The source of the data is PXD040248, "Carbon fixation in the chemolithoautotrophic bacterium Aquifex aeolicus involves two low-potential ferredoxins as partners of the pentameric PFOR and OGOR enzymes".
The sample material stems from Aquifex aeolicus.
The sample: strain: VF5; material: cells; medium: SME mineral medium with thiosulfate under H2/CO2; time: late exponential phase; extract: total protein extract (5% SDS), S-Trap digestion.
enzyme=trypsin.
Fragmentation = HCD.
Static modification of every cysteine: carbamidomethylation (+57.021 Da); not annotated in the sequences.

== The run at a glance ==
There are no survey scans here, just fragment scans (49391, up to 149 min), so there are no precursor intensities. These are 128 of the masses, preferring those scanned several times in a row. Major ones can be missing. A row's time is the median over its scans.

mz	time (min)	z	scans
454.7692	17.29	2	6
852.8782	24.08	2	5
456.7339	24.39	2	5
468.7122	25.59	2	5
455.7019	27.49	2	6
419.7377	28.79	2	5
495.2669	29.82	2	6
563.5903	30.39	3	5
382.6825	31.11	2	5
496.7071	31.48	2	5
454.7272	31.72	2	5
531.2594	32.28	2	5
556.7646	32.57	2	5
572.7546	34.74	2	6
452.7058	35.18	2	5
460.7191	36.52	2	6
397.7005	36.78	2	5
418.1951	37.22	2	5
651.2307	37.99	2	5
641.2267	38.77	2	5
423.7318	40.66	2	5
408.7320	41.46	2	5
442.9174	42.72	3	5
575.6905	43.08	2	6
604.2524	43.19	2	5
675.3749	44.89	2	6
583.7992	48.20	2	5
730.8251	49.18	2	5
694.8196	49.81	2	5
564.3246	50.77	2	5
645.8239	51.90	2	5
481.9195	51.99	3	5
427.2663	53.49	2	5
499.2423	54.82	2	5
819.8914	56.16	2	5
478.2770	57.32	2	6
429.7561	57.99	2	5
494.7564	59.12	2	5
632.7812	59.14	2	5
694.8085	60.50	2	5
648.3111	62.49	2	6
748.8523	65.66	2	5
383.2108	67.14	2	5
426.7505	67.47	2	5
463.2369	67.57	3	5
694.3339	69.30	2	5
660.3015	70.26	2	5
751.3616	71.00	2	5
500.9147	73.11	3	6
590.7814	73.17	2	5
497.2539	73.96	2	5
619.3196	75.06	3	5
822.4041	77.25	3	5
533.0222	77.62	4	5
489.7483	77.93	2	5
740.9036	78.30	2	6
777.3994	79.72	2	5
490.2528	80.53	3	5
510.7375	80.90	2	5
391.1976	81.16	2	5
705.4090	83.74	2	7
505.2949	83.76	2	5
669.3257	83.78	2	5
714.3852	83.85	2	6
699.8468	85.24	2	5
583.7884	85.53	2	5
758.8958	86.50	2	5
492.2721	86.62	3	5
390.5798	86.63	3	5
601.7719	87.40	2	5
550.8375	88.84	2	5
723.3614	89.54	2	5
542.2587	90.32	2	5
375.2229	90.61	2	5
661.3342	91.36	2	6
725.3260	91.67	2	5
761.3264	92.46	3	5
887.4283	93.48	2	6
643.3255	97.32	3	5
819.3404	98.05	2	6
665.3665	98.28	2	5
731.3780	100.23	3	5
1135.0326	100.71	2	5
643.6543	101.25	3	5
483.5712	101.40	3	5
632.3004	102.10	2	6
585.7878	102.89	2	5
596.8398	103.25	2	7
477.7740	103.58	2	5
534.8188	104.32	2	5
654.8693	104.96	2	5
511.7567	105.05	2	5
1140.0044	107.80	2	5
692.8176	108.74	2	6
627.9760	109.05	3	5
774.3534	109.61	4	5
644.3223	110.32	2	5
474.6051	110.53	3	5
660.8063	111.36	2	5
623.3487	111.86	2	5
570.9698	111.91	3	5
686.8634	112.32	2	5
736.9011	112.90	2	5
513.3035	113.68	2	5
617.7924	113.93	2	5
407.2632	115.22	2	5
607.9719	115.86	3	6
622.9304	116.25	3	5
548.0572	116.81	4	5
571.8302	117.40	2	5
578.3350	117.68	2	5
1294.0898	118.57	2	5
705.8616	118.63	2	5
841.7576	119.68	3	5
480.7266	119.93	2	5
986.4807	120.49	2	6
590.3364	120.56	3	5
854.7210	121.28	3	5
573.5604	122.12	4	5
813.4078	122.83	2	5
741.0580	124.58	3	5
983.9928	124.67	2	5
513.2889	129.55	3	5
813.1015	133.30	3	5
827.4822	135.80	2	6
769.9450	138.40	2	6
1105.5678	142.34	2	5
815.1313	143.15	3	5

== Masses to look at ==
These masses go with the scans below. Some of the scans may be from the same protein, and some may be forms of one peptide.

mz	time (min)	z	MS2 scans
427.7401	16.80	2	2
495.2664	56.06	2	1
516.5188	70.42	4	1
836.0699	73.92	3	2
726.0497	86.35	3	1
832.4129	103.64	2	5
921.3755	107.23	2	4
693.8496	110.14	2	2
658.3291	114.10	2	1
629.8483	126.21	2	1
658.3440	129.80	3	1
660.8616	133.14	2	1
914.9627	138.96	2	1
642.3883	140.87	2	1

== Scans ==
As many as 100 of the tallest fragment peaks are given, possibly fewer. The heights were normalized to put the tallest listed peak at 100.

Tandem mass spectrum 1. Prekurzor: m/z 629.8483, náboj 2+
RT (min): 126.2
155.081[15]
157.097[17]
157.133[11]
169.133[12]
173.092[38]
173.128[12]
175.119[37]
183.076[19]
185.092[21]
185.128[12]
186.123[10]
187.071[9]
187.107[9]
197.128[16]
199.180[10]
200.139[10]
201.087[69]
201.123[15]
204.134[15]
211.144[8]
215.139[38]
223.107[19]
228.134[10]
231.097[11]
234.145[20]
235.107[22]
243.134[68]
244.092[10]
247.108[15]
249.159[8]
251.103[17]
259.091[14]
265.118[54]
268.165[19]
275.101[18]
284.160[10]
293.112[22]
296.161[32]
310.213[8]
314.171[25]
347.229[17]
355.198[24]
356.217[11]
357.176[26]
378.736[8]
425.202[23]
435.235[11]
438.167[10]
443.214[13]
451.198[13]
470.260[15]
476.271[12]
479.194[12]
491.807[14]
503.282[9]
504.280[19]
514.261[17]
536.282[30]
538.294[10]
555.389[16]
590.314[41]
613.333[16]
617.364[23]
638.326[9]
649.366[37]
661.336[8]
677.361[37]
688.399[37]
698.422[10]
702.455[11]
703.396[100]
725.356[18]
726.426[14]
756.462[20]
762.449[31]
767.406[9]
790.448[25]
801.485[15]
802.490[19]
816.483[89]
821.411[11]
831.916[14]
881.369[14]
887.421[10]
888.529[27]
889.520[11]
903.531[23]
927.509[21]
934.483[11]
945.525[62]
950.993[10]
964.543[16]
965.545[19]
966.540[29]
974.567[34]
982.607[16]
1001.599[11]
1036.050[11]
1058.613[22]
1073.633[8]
Suggested sequence: EALEILNEISK [99%]
Protein: diguanylate cyclase (aq_265, O66623)
Peak identities: 234.145 = y2, 347.229 = y3, 476.271 = y4, 590.314 = y5, 703.396 = y6, 816.483 = y7, 945.525 = y8, 1058.613 = y9, 201.087 = b2, 314.171 = b3, 443.214 = b4, 927.509 = y8-H2O, 183.076 = b2-H2O, 296.161 = b3-H2O, 425.202 = b4-H2O, 173.092 = a2, 356.217 = int LEI, 357.176 = int LNE, 470.260 = int EILN
Probably co-isolated: EYYLAITLDR (2+, m/z 628.83): 175.119 = y1, 293.112 = b2, 504.280 = y4, 617.364 = y5, 688.399 = y6, 801.485 = y7, 964.543 = y8

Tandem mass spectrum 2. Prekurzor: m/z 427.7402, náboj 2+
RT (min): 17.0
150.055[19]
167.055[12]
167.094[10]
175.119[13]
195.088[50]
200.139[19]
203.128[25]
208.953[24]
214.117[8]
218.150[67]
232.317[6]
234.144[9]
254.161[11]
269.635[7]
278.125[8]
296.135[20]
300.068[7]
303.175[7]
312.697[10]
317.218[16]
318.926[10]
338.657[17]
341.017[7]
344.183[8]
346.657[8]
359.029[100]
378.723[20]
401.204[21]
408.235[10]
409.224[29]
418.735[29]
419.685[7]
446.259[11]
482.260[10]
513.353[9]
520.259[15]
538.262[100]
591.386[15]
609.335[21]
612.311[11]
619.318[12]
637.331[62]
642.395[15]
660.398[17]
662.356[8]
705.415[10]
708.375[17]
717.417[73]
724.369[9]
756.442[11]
Suggested sequence: HGTIEVAK [99%]
Protein: Phosphoglycerate kinase (pgk, O66519)
Peak identities: 218.150 = y2, 317.218 = y3, 446.259 = y4, 660.398 = y6, 717.417 = y7, 195.088 = b2, 296.135 = b3, 409.224 = b4, 538.262 = b5, 269.635 = b5++, 637.331 = b6, 708.375 = b7, 200.139 = y2-H2O, 278.125 = b3-H2O, 520.259 = b5-H2O, 619.318 = b6-H2O, 167.094 = a2, 609.335 = a6, 418.735 = parent-H2O++, 344.183 = int TIE, 401.204 = int GTIE

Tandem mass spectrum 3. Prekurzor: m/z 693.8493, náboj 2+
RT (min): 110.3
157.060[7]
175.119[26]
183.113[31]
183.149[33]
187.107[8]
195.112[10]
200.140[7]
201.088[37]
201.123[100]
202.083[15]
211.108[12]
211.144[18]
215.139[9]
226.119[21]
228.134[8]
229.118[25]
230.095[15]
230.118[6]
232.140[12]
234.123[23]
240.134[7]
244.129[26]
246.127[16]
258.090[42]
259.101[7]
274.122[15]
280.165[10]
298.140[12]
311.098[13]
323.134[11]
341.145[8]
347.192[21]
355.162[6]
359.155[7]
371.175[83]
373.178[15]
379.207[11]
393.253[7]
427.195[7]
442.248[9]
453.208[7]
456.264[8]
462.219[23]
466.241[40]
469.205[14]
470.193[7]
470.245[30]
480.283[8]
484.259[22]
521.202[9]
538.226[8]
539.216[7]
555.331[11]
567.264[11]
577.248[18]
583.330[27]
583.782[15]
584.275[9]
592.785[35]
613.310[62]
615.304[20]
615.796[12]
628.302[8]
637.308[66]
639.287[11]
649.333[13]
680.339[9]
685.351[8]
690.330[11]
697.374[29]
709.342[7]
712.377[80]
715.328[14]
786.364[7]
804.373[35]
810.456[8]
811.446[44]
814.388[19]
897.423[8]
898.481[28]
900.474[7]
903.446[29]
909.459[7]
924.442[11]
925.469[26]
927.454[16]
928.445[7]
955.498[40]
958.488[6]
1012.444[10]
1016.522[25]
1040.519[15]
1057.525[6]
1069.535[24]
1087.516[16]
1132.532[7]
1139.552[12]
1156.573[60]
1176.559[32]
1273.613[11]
Suggested sequence: LPCLVNLDDKEA [99%]
Protein: Phosphoglycerate kinase (pgk, O66519)
Peak identities: 347.192 = y3, 462.219 = y4, 577.248 = y5, 690.330 = y6, 804.373 = y7, 903.446 = y8, 1016.522 = y9, 1176.559 = y10, 1273.613 = y11, 637.308 = y11++, 211.144 = b2, 371.175 = b3, 484.259 = b4, 583.330 = b5, 697.374 = b6, 810.456 = b7, 1040.519 = b9, 649.333 = b11++, 201.088 = y2-H2O, 786.364 = y7-H2O, 628.302 = y11-H2O++, 680.339 = b6-NH3, 183.149 = a2, 456.264 = a4, 555.331 = a5, 359.155 = int DDK, 470.245 = int PCLV

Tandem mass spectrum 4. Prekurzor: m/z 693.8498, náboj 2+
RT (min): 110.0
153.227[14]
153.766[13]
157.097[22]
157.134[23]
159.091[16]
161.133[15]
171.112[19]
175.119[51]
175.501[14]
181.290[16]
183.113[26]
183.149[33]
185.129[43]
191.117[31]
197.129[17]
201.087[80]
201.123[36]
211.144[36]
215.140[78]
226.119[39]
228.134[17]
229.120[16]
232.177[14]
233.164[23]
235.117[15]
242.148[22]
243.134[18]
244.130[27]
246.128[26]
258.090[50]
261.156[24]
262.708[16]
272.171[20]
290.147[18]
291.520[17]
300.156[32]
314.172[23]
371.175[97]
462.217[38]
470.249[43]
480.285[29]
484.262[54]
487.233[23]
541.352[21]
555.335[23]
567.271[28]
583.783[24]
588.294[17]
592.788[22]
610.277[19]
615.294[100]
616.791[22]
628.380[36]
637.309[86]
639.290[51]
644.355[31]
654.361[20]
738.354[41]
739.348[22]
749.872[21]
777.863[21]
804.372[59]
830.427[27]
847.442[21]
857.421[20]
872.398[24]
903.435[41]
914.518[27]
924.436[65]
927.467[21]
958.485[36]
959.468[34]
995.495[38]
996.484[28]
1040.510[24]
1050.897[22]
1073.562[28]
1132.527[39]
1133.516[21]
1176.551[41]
Same precursor as scan 3 and at about the same time. Recurring here: that scan's b3, b4, b9, y4, y7, y8, y10 and y11++.
Suggested sequence: LPCLVNLDDKEA [99%]
Protein: Phosphoglycerate kinase (pgk, O66519)
Peak identities: 462.217 = y4, 804.372 = y7, 903.435 = y8, 1176.551 = y10, 637.309 = y11++, 211.144 = b2, 371.175 = b3, 484.262 = b4, 1040.510 = b9, 201.087 = y2-H2O, 183.149 = a2, 487.233 = int CLVN

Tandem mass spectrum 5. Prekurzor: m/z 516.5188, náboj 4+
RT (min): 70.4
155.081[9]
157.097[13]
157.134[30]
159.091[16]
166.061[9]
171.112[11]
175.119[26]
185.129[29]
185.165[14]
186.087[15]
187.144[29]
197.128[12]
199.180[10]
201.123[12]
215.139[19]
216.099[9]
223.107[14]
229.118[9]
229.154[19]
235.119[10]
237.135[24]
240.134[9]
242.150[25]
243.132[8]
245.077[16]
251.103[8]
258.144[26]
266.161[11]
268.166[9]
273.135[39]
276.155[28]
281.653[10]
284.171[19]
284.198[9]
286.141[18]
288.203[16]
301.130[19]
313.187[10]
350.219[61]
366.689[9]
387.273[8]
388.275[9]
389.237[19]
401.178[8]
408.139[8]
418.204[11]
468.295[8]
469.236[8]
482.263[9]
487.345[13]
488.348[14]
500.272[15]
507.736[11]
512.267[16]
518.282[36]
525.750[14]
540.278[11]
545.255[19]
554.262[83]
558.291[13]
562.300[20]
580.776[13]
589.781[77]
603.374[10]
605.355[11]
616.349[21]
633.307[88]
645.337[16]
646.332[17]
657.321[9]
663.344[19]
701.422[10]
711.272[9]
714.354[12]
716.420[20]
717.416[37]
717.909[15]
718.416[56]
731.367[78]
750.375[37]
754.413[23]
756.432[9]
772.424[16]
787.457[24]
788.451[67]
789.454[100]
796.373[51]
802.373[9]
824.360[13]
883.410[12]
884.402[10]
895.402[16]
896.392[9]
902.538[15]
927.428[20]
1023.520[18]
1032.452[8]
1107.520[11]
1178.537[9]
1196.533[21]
Suggested sequence: LAQSSALTIAGGGDTDHAIHK [99%]
Protein: Phosphoglycerate kinase (pgk, O66519)
Peak identities: 284.171 = y2, 468.295 = y4, 605.355 = y5, 525.750 = y10++, 1107.520 = y11, 554.262 = y11++, 1178.537 = y12, 589.781 = y12++, 646.332 = y13++, 185.129 = b2, 313.187 = b3, 558.291 = b6, 772.424 = b8, 266.161 = y2-H2O, 545.255 = y11-H2O++, 580.776 = y12-H2O++, 469.236 = b5-H2O, 540.278 = b6-H2O, 754.413 = b8-H2O, 157.134 = a2, 512.267 = parent-NH3++++, 186.087 = int AGG, 242.150 = int IAG

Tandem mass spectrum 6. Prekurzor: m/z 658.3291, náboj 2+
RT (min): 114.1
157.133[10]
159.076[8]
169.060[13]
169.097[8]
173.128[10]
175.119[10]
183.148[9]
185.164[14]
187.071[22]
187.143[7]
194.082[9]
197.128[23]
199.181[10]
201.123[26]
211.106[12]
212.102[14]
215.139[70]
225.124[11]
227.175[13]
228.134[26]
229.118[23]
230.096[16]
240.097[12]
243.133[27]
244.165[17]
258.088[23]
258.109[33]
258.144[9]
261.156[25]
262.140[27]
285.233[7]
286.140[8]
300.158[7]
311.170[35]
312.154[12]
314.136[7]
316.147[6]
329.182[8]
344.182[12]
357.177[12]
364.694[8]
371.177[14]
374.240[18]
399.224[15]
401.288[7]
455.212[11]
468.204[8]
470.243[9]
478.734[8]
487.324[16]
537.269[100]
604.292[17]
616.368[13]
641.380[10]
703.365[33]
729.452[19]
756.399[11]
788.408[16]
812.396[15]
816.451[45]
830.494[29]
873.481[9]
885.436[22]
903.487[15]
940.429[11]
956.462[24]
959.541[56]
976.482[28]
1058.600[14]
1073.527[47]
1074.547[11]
Suggested sequence: ELPCLVNLDDK [80%]
Protein: Phosphoglycerate kinase (pgk, O66519), if the peptide is right
Peak identities: 262.140 = y2, 604.292 = y5, 703.365 = y6, 816.451 = y7, 976.482 = y8, 1073.527 = y9, 537.269 = y9++, 243.133 = b2, 225.124 = b2-H2O, 215.139 = a2, 371.177 = int LPC, 470.243 = int PCLV

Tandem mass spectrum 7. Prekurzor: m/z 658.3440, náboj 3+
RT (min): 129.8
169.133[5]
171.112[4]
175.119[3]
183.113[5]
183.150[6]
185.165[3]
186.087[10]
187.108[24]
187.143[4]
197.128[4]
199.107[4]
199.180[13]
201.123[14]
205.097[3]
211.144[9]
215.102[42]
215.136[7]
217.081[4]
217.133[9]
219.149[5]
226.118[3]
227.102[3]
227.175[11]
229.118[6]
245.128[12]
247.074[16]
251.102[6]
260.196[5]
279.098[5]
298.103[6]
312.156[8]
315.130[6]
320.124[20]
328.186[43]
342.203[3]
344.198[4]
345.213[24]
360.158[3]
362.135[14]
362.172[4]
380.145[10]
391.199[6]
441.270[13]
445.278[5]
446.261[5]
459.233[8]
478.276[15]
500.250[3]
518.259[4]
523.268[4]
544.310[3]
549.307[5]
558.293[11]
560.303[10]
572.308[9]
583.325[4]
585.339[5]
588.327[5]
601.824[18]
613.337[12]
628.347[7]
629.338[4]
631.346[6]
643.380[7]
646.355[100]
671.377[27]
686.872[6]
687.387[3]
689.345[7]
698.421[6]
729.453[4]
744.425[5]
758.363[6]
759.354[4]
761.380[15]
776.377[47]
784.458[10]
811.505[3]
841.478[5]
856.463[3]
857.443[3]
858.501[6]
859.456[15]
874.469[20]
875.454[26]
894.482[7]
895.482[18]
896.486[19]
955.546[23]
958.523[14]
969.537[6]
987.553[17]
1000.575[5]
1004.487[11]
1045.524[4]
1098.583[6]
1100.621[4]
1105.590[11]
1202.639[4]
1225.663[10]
Suggested sequence: LPVDFVIGQEVSENTPTK [99%]
Protein: Phosphoglycerate kinase (pgk, O66519)
Peak identities: 345.213 = y3, 446.261 = y4, 560.303 = y5, 689.345 = y6, 776.377 = y7, 1004.487 = y9, 211.144 = b2, 572.308 = b5, 671.377 = b6, 784.458 = b7, 841.478 = b8, 969.537 = b9, 1098.583 = b10, 328.186 = y3-NH3, 758.363 = y7-H2O, 759.354 = y7-NH3, 183.150 = a2, 544.310 = a5, 643.380 = a6, 312.156 = int PVD, 315.130 = int GQE, 362.172 = int VDF, 558.293 = int PVDFV

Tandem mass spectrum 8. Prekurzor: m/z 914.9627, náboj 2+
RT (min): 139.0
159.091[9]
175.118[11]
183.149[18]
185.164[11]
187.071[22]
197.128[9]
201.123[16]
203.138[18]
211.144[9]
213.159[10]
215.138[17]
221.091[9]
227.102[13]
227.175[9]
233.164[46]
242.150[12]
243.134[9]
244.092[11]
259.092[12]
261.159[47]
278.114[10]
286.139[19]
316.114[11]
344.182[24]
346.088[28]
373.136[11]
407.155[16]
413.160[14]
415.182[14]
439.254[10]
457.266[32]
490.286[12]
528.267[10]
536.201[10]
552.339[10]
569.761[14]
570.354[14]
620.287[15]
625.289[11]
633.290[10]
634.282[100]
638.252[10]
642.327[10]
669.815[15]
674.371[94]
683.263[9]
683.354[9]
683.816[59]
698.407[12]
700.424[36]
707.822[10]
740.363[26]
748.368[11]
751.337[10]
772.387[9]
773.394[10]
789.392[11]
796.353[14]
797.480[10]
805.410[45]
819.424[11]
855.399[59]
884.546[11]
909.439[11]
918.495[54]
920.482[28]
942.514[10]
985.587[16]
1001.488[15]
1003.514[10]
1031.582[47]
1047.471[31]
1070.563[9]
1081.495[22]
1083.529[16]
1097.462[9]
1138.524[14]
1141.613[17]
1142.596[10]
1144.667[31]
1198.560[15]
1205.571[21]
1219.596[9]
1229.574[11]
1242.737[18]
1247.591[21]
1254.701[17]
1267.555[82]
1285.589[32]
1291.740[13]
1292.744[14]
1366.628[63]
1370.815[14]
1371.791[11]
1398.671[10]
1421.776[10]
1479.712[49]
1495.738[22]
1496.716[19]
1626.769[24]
Suggested sequence: YGGEEFLILMPSTELK selected as M+2 [90%]
Protein: diguanylate cyclase (aq_265, O66623)
Peak identities: 490.286 = y4, 674.371 = y6, 805.410 = y7, 918.495 = y8, 1031.582 = y9, 1144.667 = y10, 1291.740 = y11, 221.091 = b2, 278.114 = b3, 407.155 = b4, 536.201 = b5, 683.263 = b6, 796.353 = b7, 909.439 = b8, 1292.744 = y11 M+1

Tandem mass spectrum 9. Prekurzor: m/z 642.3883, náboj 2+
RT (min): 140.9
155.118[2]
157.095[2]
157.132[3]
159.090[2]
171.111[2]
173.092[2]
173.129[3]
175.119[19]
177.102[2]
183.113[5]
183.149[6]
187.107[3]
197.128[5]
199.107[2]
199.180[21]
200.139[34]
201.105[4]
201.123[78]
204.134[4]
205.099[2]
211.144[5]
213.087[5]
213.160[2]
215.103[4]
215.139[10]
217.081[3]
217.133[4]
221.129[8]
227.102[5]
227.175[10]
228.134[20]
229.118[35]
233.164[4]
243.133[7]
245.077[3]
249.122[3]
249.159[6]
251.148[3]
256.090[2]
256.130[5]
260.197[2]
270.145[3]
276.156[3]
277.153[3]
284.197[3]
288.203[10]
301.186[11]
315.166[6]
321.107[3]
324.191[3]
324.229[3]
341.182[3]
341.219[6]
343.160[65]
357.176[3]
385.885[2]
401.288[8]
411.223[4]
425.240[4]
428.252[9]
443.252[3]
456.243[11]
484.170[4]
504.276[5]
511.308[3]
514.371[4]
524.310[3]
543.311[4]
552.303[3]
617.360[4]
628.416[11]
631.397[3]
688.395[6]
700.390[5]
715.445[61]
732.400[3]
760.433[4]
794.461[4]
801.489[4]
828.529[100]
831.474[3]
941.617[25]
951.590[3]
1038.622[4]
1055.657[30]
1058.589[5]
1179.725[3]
Suggested sequence: DINILSNILIR [99%]
Protein: diguanylate cyclase (aq_265, O66623)
Peak identities: 175.119 = y1, 288.203 = y2, 401.288 = y3, 514.371 = y4, 628.416 = y5, 715.445 = y6, 828.529 = y7, 941.617 = y8, 1055.657 = y9, 229.118 = b2, 343.160 = b3, 456.243 = b4, 1038.622 = y9-NH3, 552.303 = b5-NH3, 201.123 = a2, 315.166 = a3, 428.252 = a4, 199.180 = int IL-CO, 200.139 = int IN-CO, 227.175 = int IL, 228.134 = int IN, 341.219 = int INI

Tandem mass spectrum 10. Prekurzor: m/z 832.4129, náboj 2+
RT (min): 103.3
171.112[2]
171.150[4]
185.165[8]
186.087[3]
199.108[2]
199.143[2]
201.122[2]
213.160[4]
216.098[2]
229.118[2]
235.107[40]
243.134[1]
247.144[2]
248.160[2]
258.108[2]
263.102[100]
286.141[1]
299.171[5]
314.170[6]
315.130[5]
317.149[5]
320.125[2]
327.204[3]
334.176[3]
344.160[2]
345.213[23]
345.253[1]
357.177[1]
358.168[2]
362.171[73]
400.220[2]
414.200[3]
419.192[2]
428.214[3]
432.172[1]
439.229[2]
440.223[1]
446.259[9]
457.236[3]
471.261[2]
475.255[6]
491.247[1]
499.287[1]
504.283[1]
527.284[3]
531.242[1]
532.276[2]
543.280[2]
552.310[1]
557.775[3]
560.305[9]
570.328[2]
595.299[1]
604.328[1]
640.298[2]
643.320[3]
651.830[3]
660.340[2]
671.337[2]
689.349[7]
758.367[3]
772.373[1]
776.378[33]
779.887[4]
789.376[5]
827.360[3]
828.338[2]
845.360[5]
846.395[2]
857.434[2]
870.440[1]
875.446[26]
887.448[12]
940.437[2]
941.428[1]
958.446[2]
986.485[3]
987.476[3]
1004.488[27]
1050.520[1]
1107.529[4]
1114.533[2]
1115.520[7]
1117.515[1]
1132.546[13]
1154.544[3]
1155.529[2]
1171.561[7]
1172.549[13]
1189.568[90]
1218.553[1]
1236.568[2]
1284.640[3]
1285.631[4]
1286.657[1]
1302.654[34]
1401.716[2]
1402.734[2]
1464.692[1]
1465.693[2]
Relative to scan 7, this peptide measures about 309.20 Da lighter. Recurring here: that scan's y3, y4, y5, y6, y7 and y9. Shifted by that mass: scan 7's b5 to 263.102 (b2 here), b6 to 362.171 (b3 here), b7 to 475.255 (b4 here), b8 to 532.276 (b5 here), b9 to 660.340 (b6 here).
Suggested sequence: DFVIGQEVSENTPTK [99%]
Protein: Phosphoglycerate kinase (pgk, O66519)
Peak identities: 248.160 = y2, 345.213 = y3, 446.259 = y4, 560.305 = y5, 689.349 = y6, 776.378 = y7, 875.446 = y8, 1004.488 = y9, 1132.546 = y10, 1189.568 = y11, 1302.654 = y12, 651.830 = y12++, 1401.716 = y13, 263.102 = b2, 362.171 = b3, 475.255 = b4, 532.276 = b5, 660.340 = b6, 789.376 = b7, 1218.553 = b11, 327.204 = y3-H2O, 543.280 = y5-NH3, 671.337 = y6-H2O, 758.367 = y7-H2O, 857.434 = y8-H2O, 986.485 = y9-H2O, 1114.533 = y10-H2O, 1115.520 = y10-NH3, 557.775 = y10-H2O++, 1171.561 = y11-H2O, 1172.549 = y11-NH3, 1284.640 = y12-H2O, 1285.631 = y12-NH3, 344.160 = b3-H2O, 870.440 = b8-H2O, 958.446 = b9-NH3, 235.107 = a2, 334.176 = a3, 504.283 = a5, 171.112 = int IG, 185.165 = int VI-CO, 186.087 = int GQ, 199.108 = int TP, 201.122 = int EV-CO, 213.160 = int VI, 216.098 = int NT, 229.118 = int EV, 247.144 = int FV, 258.108 = int QE, 299.171 = int IGQ, 315.130 = int GQE, 357.177 = int QEV, 414.200 = int GQEV, 428.214 = int IGQE, 432.172 = int SENT

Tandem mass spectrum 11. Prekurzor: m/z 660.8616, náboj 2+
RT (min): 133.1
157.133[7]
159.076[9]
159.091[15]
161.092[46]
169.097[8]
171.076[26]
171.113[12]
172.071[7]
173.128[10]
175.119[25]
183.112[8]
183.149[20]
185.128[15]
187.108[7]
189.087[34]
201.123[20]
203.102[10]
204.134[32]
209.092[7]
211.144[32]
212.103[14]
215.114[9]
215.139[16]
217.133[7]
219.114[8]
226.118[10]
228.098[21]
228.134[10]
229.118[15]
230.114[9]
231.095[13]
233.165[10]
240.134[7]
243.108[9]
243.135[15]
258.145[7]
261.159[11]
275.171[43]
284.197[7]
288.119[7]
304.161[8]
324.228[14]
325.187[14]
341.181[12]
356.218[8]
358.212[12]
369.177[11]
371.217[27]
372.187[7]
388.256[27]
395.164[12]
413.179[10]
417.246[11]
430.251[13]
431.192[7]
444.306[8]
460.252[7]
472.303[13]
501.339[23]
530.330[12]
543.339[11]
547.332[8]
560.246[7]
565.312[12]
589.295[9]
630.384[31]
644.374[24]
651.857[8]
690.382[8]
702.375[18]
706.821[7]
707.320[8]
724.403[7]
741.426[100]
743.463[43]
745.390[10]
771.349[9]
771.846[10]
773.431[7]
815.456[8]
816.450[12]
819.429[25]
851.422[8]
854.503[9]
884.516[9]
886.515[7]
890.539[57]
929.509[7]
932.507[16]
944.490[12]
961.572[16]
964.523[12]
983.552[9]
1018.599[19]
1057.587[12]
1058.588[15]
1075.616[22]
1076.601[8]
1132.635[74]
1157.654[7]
Suggested sequence: STGGGAFLELLAGK [99%]
Protein: Phosphoglycerate kinase (pgk, O66519)
Peak identities: 204.134 = y2, 275.171 = y3, 388.256 = y4, 501.339 = y5, 630.384 = y6, 743.463 = y7, 890.539 = y8, 961.572 = y9, 1018.599 = y10, 1075.616 = y11, 1132.635 = y12, 189.087 = b2, 431.192 = b6, 187.108 = y2-NH3, 258.145 = y3-NH3, 1058.588 = y11-NH3, 171.076 = b2-H2O, 228.098 = b3-H2O, 413.179 = b6-H2O, 560.246 = b7-H2O, 161.092 = a2, 651.857 = parent-H2O++, 172.071 = int GGG, 243.108 = int GGGA, 356.218 = int LEL

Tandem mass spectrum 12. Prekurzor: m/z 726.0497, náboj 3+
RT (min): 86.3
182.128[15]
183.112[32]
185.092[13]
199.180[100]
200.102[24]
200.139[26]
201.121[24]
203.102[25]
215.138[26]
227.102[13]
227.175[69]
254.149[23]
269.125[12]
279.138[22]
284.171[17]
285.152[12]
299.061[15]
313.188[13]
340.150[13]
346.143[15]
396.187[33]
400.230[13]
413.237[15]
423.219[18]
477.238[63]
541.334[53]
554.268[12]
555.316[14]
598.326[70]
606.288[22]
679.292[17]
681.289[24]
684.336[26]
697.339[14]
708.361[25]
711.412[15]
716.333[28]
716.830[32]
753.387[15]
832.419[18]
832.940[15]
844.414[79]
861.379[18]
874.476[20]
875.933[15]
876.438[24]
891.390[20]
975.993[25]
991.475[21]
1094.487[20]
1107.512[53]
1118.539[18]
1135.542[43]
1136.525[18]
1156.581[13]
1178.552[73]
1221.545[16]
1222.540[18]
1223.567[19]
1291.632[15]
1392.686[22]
Compared with scan 5, this peptide measures about 113.08 Da heavier. Shared peaks include that scan's y2, y11, y11++ and y12.
Suggested sequence: LLAQSSALTIAGGGDTDHAIHK [90%]
Protein: Phosphoglycerate kinase (pgk, O66519)
Peak identities: 284.171 = y2, 1107.512 = y11, 554.268 = y11++, 1178.552 = y12, 1291.632 = y13, 1392.686 = y14, 753.387 = y15++, 832.419 = y17++, 875.933 = y18++, 227.175 = b2, 199.180 = a2, 313.188 = int LAQ, 876.438 = y18++ M+1

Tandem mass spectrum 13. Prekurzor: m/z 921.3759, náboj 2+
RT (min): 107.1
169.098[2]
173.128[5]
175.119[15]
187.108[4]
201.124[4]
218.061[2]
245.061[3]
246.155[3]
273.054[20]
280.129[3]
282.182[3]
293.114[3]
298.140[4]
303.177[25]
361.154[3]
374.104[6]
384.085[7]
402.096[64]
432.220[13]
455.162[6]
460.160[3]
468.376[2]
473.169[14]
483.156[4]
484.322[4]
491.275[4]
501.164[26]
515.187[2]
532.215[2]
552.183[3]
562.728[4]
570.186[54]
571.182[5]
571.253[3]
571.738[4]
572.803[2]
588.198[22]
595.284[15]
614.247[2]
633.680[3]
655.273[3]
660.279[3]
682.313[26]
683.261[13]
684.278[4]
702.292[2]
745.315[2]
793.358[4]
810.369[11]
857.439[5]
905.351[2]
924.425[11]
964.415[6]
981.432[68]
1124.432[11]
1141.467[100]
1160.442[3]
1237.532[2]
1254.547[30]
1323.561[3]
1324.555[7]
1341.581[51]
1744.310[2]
Suggested sequence: unknown

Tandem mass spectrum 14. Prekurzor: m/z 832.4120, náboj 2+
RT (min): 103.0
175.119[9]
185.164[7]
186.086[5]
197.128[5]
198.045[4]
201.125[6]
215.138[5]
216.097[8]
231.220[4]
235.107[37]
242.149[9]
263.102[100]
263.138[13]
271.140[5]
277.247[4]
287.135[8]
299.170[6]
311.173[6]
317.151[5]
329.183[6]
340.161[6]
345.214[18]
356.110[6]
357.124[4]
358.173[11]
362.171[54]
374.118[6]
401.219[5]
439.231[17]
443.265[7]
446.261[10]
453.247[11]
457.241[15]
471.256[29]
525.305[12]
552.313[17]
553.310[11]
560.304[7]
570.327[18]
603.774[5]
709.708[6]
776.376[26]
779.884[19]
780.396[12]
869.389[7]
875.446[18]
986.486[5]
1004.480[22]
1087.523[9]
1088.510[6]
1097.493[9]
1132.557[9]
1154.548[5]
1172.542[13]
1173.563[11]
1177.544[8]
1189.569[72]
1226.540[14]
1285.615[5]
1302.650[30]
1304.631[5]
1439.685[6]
Same precursor as scan 10 and at about the same time. Recurring here: that scan's y4, y5, y7, y8, y9, y10, y11 and y12.
Suggested sequence: DFVIGQEVSENTPTK [99%]
Protein: Phosphoglycerate kinase (pgk, O66519)
Peak identities: 345.214 = y3, 446.261 = y4, 560.304 = y5, 776.376 = y7, 875.446 = y8, 1004.480 = y9, 1132.557 = y10, 1189.569 = y11, 1302.650 = y12, 263.102 = b2, 362.171 = b3, 986.486 = y9-H2O, 1172.542 = y11-NH3, 1285.615 = y12-NH3, 457.241 = b4-H2O, 235.107 = a2, 186.086 = int GQ, 216.097 = int NT, 299.170 = int IGQ

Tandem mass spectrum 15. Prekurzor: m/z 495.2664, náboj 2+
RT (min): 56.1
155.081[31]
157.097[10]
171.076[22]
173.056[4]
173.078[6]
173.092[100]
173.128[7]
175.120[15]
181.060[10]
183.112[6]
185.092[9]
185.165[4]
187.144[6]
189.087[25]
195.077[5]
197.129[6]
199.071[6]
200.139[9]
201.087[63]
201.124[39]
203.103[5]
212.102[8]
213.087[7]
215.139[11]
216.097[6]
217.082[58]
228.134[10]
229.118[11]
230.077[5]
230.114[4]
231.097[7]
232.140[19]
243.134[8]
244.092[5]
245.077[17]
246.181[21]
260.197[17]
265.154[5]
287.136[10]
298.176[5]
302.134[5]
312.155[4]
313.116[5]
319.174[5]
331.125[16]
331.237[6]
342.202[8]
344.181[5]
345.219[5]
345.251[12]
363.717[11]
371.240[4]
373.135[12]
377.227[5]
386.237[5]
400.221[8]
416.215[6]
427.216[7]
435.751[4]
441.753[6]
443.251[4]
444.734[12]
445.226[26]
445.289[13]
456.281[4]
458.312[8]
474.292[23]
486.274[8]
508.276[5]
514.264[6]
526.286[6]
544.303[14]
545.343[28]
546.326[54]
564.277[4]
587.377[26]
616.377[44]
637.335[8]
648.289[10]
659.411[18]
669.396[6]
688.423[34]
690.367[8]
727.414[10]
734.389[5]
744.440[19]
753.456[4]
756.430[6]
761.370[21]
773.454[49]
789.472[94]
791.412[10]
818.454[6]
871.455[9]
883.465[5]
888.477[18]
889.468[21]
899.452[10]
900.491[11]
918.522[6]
Suggested sequence: no confident match

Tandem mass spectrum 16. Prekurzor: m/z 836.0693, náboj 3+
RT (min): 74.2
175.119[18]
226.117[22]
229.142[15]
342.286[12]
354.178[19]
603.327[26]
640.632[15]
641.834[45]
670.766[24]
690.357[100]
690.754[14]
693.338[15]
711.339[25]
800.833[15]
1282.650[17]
Suggested sequence: unknown

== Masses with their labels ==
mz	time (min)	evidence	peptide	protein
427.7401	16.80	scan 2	HGTIEVAK	pgk
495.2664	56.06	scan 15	no label	-
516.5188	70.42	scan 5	LAQSSALTIAGGGDTDHAIHK	pgk
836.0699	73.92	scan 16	no label	-
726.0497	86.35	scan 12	LLAQSSALTIAGGGDTDHAIHK	pgk
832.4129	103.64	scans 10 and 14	DFVIGQEVSENTPTK	pgk
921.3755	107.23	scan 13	no label	-
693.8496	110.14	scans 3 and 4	LPCLVNLDDKEA	pgk
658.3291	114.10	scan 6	ELPCLVNLDDK (uncertain)	pgk, if the peptide is right
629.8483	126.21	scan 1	EALEILNEISK	diguanylate cyclase (O66623)
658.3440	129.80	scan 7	LPVDFVIGQEVSENTPTK	pgk
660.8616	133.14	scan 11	STGGGAFLELLAGK	pgk
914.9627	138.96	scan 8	YGGEEFLILMPSTELK selected as M+2	diguanylate cyclase (O66623)
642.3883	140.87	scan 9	DINILSNILIR	diguanylate cyclase (O66623)

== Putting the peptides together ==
- Scans 1, 8 and 9: 3 peptides of diguanylate cyclase (aq_265, O66623). These scans cover residues 36-46, 56-66 and 255-270 of its 338 residues.
- Scans 2, 3, 4, 5, 7, 10, 11, 12 and 14: 7 peptides of Phosphoglycerate kinase (pgk, O66519). These scans cover residues 264-281, 331-360, 371-384 and 386-397 of its 397 residues. Scan 6 may belong here too.